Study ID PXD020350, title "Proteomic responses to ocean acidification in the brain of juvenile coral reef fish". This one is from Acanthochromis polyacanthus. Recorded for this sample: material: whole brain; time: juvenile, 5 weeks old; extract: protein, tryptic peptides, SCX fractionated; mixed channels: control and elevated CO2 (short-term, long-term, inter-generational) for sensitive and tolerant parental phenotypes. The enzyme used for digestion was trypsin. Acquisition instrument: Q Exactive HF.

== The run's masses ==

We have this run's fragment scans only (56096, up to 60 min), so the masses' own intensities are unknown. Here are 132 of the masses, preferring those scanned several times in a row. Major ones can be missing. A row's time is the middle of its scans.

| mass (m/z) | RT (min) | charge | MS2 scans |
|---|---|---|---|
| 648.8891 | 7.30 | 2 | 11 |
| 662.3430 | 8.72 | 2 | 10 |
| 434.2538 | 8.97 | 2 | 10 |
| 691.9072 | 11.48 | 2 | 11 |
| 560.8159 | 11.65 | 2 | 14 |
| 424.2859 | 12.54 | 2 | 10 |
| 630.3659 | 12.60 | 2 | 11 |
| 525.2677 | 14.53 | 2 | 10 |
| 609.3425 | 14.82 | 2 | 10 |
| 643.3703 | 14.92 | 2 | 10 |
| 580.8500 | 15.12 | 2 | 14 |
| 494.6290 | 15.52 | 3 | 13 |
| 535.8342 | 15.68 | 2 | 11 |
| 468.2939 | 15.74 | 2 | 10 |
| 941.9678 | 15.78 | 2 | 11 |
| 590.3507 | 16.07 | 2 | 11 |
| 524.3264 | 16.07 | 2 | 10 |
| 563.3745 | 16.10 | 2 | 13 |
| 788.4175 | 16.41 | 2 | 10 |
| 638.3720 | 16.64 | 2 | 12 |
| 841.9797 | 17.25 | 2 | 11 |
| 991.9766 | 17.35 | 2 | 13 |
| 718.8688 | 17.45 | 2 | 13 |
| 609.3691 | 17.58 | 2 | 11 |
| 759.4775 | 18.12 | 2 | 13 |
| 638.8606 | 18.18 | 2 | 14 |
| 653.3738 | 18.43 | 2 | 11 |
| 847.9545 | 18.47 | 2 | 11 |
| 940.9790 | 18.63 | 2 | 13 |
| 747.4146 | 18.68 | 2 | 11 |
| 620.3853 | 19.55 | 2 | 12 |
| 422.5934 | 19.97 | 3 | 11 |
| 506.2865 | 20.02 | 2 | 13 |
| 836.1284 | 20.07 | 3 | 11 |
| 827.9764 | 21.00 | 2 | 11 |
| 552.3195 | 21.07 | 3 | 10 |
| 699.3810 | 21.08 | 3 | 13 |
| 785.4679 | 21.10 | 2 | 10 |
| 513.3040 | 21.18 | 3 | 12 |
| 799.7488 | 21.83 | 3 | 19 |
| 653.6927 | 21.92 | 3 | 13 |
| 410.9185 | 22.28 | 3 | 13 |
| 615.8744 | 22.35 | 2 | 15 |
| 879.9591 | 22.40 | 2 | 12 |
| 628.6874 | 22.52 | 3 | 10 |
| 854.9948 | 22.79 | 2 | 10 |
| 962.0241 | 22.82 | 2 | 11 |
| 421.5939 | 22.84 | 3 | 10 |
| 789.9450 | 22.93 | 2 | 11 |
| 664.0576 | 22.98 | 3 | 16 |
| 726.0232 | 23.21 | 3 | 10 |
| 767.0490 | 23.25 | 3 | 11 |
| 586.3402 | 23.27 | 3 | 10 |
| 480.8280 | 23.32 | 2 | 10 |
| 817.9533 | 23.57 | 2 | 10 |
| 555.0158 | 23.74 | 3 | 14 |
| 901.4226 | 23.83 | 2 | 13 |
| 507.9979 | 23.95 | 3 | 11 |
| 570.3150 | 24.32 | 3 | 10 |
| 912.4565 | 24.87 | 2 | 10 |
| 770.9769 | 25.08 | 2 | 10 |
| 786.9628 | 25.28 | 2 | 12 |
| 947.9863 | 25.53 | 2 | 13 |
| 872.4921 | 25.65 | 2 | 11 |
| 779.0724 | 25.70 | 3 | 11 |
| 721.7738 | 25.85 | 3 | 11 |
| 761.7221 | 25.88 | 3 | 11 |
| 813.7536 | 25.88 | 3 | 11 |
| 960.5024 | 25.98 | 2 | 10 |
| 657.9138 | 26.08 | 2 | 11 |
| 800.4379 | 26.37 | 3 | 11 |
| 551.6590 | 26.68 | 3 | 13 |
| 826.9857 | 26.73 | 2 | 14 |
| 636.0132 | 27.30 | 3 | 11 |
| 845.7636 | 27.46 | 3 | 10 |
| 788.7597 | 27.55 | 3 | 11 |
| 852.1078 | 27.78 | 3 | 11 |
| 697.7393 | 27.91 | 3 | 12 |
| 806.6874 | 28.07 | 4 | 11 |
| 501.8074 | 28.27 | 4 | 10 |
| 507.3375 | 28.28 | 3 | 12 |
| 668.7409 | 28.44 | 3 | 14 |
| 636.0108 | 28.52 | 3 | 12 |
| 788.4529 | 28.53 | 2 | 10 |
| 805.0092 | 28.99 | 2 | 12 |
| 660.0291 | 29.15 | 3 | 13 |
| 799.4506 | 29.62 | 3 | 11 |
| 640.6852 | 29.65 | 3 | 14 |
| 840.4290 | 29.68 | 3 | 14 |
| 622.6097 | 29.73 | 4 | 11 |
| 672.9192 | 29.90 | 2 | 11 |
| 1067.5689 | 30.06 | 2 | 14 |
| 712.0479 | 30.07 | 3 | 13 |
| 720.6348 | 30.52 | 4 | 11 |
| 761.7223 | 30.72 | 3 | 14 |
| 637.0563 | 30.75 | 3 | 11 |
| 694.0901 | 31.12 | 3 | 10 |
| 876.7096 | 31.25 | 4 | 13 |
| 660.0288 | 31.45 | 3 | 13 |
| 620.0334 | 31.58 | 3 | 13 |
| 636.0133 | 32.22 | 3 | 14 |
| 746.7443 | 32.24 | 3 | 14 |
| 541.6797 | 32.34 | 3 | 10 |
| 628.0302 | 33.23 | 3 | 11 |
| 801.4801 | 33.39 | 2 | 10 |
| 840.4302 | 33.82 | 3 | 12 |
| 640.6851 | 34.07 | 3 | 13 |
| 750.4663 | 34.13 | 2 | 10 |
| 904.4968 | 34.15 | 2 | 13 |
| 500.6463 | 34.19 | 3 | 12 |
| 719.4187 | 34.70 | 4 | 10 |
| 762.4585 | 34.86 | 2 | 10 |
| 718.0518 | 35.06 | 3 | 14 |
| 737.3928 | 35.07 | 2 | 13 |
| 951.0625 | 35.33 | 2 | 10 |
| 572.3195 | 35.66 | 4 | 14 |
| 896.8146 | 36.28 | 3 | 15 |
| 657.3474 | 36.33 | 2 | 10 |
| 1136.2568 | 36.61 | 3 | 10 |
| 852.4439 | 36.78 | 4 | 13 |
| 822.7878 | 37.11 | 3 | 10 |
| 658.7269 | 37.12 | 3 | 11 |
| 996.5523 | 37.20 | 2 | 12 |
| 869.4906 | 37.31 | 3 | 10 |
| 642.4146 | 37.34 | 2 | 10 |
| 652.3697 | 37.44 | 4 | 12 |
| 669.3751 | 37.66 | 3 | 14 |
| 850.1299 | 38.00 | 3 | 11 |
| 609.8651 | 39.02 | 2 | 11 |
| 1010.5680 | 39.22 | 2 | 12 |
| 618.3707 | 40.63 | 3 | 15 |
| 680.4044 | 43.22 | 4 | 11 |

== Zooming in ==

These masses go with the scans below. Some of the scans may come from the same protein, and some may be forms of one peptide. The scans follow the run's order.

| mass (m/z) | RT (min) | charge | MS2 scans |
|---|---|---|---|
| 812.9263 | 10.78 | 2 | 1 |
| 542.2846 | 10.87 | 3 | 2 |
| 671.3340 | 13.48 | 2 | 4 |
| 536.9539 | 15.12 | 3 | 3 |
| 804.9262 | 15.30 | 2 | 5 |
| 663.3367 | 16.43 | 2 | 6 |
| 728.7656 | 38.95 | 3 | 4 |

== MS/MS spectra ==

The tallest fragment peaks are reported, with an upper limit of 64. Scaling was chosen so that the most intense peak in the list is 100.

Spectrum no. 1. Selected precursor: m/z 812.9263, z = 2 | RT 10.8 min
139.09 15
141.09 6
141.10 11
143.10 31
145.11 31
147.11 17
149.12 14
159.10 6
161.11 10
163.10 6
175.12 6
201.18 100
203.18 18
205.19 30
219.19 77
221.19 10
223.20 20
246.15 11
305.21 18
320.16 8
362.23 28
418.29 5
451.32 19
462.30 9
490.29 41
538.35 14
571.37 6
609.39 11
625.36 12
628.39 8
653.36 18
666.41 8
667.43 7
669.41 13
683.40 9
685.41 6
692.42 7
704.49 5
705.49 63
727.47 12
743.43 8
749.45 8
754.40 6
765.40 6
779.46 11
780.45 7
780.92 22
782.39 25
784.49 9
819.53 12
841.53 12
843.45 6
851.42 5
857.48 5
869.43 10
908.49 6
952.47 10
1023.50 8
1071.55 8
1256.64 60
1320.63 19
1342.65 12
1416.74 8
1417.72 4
Sequence: (+304.21)-GQYESM(+15.99)ASK(+304.21), probability 99%
Fragment annotation: whole tag = 305.21, b(1) = 362.23, y(1) = 451.32, a(2) = 462.30, b(2) = 490.29, y(2) = 538.35, y(3) = 609.39, a(3) = 625.36, b(3) = 653.36, y(4)-CH4SO = 692.42, a(4) = 754.40, y(5)-CH4SO = 779.46, p-CH4SO^2 = 780.92, b(4) = 782.39, y(5) = 843.45, b(5)-H2O = 851.42, b(5) = 869.43, y(6)-CH4SO = 908.49, b(6)-CH4SO = 952.47, b(7)-CH4SO = 1023.50

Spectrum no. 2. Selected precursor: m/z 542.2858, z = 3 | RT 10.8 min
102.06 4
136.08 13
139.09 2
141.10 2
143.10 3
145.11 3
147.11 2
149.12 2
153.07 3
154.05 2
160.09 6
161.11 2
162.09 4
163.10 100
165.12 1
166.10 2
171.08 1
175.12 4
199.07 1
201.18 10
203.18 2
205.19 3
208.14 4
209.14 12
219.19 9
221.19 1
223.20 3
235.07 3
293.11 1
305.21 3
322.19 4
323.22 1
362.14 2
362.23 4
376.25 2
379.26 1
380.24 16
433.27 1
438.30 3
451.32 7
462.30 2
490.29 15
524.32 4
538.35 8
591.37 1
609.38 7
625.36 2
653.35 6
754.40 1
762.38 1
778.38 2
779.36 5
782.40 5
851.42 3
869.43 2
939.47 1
Same neutral mass as scan 1, in a different charge state and at about the same time. Recurring here: scan 1's b(1), b(2), b(3), b(4), b(5), y(1), y(2) and y(3).
Sequence: (+304.21)-GQYESM(+15.99)ASK(+304.21), probability 99%
Fragment annotation: Imm-E = 102.06, Imm-Y = 136.08, whole tag = 305.21, b(1) = 362.23, y(1) = 451.32, a(2) = 462.30, b(2) = 490.29, y(2) = 538.35, y(3)-H2O = 591.37, y(3) = 609.38, a(3) = 625.36, b(3) = 653.35, a(4) = 754.40, b(4) = 782.40, b(5)-H2O = 851.42, b(5) = 869.43

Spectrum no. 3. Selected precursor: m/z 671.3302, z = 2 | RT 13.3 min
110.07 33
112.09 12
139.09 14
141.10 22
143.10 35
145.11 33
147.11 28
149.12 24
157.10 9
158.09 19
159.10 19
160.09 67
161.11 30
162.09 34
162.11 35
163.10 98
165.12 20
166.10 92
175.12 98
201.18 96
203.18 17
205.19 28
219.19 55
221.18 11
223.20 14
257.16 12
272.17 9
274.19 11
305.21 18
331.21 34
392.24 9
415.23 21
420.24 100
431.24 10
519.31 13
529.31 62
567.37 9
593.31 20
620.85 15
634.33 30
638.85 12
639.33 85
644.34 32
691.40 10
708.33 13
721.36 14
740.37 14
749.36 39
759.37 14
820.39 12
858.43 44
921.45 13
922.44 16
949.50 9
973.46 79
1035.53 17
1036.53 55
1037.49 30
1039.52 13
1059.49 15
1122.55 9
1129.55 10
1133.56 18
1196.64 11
Sequence: (+304.21)-DVDDATM(+15.99)VR, probability 90%
Fragment annotation: Imm-R-NH3 = 112.09, y(1)-NH3 = 158.09, y(1) = 175.12, y(2)-NH3 = 257.16, y(2) = 274.19, a(1) = 392.24, b(1) = 420.24, b(2) = 519.31, y(5)-CH4SO = 529.31, y(5) = 593.31, b(3) = 634.33, p-CH4SO^2 = 639.33, y(6)-CH4SO = 644.34, y(6) = 708.33, a(4) = 721.36, b(4) = 749.36, y(7)-CH4SO = 759.37, b(5) = 820.39, y(8)-CH4SO = 858.43, b(6) = 921.45

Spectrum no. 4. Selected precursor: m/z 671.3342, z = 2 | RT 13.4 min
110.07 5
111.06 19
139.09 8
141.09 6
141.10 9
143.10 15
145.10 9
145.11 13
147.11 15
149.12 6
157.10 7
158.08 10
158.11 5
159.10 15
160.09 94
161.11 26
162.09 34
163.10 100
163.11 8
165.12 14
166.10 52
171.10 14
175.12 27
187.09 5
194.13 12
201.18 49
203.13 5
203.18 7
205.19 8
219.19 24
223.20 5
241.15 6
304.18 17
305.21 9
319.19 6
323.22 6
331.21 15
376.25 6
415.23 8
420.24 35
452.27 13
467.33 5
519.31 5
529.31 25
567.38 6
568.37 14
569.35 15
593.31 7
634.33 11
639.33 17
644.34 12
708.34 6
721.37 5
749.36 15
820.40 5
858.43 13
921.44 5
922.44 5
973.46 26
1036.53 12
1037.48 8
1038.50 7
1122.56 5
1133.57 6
The same precursor as scan 3 and at about the same time. Shared peaks include that scan's b(2), b(3), b(4), b(5), b(6), y(1), y(5) and y(6).
Sequence: (+304.21)-DVDDATM(+15.99)VR, probability 90%
Fragment annotation: y(1) = 175.12, b(1) = 420.24, b(2) = 519.31, y(5)-CH4SO = 529.31, y(5) = 593.31, b(3) = 634.33, p-CH4SO^2 = 639.33, y(6)-CH4SO = 644.34, y(6) = 708.34, a(4) = 721.37, b(4) = 749.36, b(5) = 820.40, y(8)-CH4SO = 858.43, b(6) = 921.44, y(8) = 922.44

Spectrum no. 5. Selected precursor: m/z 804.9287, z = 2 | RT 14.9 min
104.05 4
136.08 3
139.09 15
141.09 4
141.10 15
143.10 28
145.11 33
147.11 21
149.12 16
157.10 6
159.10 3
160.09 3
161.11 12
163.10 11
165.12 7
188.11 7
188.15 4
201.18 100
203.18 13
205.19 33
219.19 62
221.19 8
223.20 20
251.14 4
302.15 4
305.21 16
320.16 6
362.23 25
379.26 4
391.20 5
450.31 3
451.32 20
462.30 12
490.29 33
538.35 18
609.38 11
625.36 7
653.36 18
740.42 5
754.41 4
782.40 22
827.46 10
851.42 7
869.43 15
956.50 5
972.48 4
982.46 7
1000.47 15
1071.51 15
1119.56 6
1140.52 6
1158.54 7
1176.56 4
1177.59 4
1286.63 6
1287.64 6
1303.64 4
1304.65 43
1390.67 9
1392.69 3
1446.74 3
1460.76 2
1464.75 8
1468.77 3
Relative to scan 2, the neutral mass is about 15.99 Da lighter. Recurring here: scan 2's b(1), b(2), b(3), b(4), b(5), y(1), y(2) and y(3).
Sequence: (+304.21)-GQYESMASK(+304.21), probability 99%
Fragment annotation: Imm-M = 104.05, Imm-Y = 136.08, whole tag = 305.21, b(1) = 362.23, y(1) = 451.32, a(2) = 462.30, b(2) = 490.29, y(2) = 538.35, y(3) = 609.38, a(3) = 625.36, b(3) = 653.36, y(4) = 740.42, a(4) = 754.41, b(4) = 782.40, y(5) = 827.46, b(5)-H2O = 851.42, b(5) = 869.43, y(6) = 956.50, a(6) = 972.48, b(6)-H2O = 982.46, b(6) = 1000.47, b(7) = 1071.51, y(7) = 1119.56, b(8)-H2O = 1140.52, b(8) = 1158.54

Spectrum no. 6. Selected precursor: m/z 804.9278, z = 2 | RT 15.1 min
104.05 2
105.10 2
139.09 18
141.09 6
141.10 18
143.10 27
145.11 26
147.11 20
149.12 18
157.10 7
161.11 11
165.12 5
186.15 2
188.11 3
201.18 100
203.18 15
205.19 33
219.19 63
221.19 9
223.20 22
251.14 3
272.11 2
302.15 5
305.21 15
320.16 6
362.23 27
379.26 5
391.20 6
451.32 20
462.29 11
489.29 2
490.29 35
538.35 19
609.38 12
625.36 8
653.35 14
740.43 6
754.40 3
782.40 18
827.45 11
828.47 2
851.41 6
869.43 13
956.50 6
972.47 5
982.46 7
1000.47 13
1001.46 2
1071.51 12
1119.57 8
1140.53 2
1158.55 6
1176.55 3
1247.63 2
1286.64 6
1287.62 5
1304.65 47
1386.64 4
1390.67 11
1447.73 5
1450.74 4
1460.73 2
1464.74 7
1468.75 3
The same precursor as scan 5 and at about the same time. Recurring here: scan 5's b(8), y(1), y(2), y(3), y(4), y(5), y(6) and y(7).
Sequence: (+304.21)-GQYESMASK(+304.21), probability 99%
Fragment annotation: Imm-M = 104.05, whole tag = 305.21, b(1) = 362.23, y(1) = 451.32, a(2) = 462.29, b(2) = 490.29, y(2) = 538.35, y(3) = 609.38, a(3) = 625.36, b(3) = 653.35, y(4) = 740.43, a(4) = 754.40, b(4) = 782.40, y(5) = 827.45, b(5)-H2O = 851.41, b(5) = 869.43, y(6) = 956.50, a(6) = 972.47, b(6)-H2O = 982.46, b(6) = 1000.47, b(7) = 1071.51, y(7) = 1119.57, b(8)-H2O = 1140.53, b(8) = 1158.55, y(8) = 1247.63

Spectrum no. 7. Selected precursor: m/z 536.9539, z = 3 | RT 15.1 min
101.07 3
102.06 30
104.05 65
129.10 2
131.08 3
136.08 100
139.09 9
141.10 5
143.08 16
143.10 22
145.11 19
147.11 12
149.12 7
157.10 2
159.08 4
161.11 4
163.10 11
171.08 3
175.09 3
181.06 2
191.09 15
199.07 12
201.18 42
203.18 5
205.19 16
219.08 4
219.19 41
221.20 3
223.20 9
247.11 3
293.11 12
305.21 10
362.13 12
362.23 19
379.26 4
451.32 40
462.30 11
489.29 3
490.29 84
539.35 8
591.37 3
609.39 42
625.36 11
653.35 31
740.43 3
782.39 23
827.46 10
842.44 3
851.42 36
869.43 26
Same neutral mass as scan 6, in a different charge state and at about the same time. Shared peaks include scan 6's b(2), b(3), b(4), b(5), y(1), y(3), y(4) and y(5).
Sequence: (+304.21)-GQYESMASK(+304.21), probability 99%
Fragment annotation: Imm-Q = 101.07, Imm-E = 102.06, Imm-M = 104.05, internal AS-CO = 131.08, Imm-Y = 136.08, internal AS = 159.08, internal SM-CO = 191.09, internal SM = 219.08, internal YE = 293.11, whole tag = 305.21, b(1) = 362.23, y(1) = 451.32, a(2) = 462.30, b(2) = 490.29, y(3)-H2O = 591.37, y(3) = 609.39, a(3) = 625.36, b(3) = 653.35, y(4) = 740.43, b(4) = 782.39, y(5) = 827.46, b(5)-H2O = 851.42, b(5) = 869.43

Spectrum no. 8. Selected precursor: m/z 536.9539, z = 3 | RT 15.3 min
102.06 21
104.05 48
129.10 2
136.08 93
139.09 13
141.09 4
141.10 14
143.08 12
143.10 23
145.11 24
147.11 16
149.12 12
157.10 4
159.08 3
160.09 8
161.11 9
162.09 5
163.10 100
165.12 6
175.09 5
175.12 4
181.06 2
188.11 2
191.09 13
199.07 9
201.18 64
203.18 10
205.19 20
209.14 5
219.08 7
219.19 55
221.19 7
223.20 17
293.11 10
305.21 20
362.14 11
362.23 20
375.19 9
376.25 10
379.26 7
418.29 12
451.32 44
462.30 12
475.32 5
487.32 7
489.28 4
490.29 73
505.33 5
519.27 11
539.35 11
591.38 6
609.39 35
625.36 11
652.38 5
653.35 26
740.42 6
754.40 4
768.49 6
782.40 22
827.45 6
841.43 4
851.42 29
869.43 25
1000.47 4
Same precursor as scan 7 and at about the same time. The peaks in common include that scan's b(2), b(3), b(4), b(5), y(1), y(3), y(4) and y(5).
Sequence: (+304.21)-GQYESMASK(+304.21), probability 99%
Fragment annotation: Imm-E = 102.06, Imm-M = 104.05, Imm-Y = 136.08, internal AS = 159.08, internal SM-CO = 191.09, internal SM = 219.08, internal YE = 293.11, whole tag = 305.21, b(1) = 362.23, y(1) = 451.32, a(2) = 462.30, b(2) = 490.29, y(3)-H2O = 591.38, y(3) = 609.39, a(3) = 625.36, b(3) = 653.35, y(4) = 740.42, a(4) = 754.40, b(4) = 782.40, y(5) = 827.45, a(5) = 841.43, b(5)-H2O = 851.42, b(5) = 869.43, b(6) = 1000.47

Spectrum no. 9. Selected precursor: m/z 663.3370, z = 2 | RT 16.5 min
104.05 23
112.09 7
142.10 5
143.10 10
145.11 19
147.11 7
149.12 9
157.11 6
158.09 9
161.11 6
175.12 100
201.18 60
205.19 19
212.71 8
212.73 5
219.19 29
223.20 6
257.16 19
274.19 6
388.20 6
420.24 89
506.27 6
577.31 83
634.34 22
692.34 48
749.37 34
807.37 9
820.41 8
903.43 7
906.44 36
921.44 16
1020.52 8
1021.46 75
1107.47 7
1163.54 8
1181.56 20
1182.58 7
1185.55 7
Compared with scan 3, the neutral mass is about 15.99 Da lighter. Shared peaks include scan 3's b(1), b(3), b(4), b(5), b(6), y(1) and y(2). Shifted by that mass: scan 3's y(5) to 577.31, y(6) to 692.34.
Sequence: (+304.21)-DVDDATMVR, probability 99%
Fragment annotation: Imm-M = 104.05, Imm-R-NH3 = 112.09, y(1)-H2O = 157.11, y(1)-NH3 = 158.09, y(1) = 175.12, y(2)-NH3 = 257.16, y(2) = 274.19, y(3)-NH3 = 388.20, b(1) = 420.24, y(4) = 506.27, y(5) = 577.31, b(3) = 634.34, y(6) = 692.34, b(4) = 749.37, y(7) = 807.37, b(5) = 820.41, b(6)-H2O = 903.43, y(8) = 906.44, b(6) = 921.44

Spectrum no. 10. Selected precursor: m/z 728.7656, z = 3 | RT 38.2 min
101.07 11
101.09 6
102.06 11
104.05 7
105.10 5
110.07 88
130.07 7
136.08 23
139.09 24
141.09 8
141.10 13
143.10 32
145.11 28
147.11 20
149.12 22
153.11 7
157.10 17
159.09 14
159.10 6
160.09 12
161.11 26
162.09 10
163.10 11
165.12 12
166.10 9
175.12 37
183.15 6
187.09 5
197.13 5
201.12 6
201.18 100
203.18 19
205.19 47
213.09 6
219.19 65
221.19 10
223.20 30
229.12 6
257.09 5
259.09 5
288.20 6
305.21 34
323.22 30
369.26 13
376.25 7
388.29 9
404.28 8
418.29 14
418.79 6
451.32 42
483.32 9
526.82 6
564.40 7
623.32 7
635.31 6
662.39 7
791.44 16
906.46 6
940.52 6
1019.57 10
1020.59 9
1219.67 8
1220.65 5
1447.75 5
Sequence: (+304.21)-K(+304.21)VESLLDEINFLR, probability 90%
Fragment annotation: Imm-E = 102.06, y(1) = 175.12, y(2) = 288.20, whole tag = 305.21, b(1)^2 = 369.26, b(2)^2 = 418.79, b(3)^2 = 483.32, b(4)^2 = 526.82, y(5) = 662.39, y(6) = 791.44, y(7) = 906.46, b(11)-NH3^2 = 940.52, y(8) = 1019.57, y(10) = 1219.67

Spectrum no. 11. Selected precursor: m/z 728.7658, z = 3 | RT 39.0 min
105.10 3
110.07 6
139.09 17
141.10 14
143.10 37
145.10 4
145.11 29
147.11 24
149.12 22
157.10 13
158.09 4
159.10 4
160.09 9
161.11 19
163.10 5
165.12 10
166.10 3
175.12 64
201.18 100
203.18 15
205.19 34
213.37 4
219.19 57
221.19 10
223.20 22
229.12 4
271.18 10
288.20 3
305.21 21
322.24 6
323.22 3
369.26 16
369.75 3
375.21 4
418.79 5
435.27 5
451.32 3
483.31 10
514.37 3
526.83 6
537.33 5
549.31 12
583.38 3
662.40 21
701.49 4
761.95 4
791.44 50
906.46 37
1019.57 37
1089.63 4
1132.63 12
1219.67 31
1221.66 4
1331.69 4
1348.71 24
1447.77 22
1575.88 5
The same precursor as scan 10. Shared peaks include scan 10's b(4)^2, y(1), y(2), y(5), y(6), y(7), y(8) and y(10).
Sequence: (+304.21)-K(+304.21)VESLLDEINFLR, probability 99%
Fragment annotation: y(1)-NH3 = 158.09, y(1) = 175.12, internal VE = 229.12, y(2)-NH3 = 271.18, y(2) = 288.20, whole tag = 305.21, b(1)^2 = 369.26, b(2)^2 = 418.79, y(3) = 435.27, b(3)^2 = 483.31, b(4)^2 = 526.83, y(4) = 549.31, b(5)^2 = 583.38, y(5) = 662.40, b(8)^2 = 761.95, y(6) = 791.44, y(7) = 906.46, y(8) = 1019.57, y(9) = 1132.63, y(10) = 1219.67, y(11)-NH3 = 1331.69, y(11) = 1348.71, y(12) = 1447.77

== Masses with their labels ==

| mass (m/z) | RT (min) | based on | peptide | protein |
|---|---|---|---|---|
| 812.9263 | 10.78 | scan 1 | (+304.21)-GQYESM(+15.99)ASK(+304.21) | Internexin neuronal intermediate filament protein, alpha b (A0A3Q1F529) |
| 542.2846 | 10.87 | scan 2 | (+304.21)-GQYESM(+15.99)ASK(+304.21) | Internexin neuronal intermediate filament protein, alpha b (A0A3Q1F529) |
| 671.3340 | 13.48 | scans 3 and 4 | (+304.21)-DVDDATM(+15.99)VR | Internexin neuronal intermediate filament protein, alpha b (A0A3Q1F529) |
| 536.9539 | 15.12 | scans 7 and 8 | (+304.21)-GQYESMASK(+304.21) | Internexin neuronal intermediate filament protein, alpha b (A0A3Q1F529) |
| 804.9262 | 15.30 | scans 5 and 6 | (+304.21)-GQYESMASK(+304.21) | Internexin neuronal intermediate filament protein, alpha b (A0A3Q1F529) |
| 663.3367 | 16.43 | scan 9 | (+304.21)-DVDDATMVR | Internexin neuronal intermediate filament protein, alpha b (A0A3Q1F529) |
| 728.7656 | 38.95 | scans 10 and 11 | (+304.21)-K(+304.21)VESLLDEINFLR | Internexin neuronal intermediate filament protein, alpha b (A0A3Q1F529) |

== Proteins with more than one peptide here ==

- Scans 1, 2, 3, 4, 5, 6, 7, 8, 9, 10 and 11: 3 peptides of Internexin neuronal intermediate filament protein, alpha b (A0A3Q1F529). These scans cover residues 199-207, 213-225 and 264-272 of its 482 residues.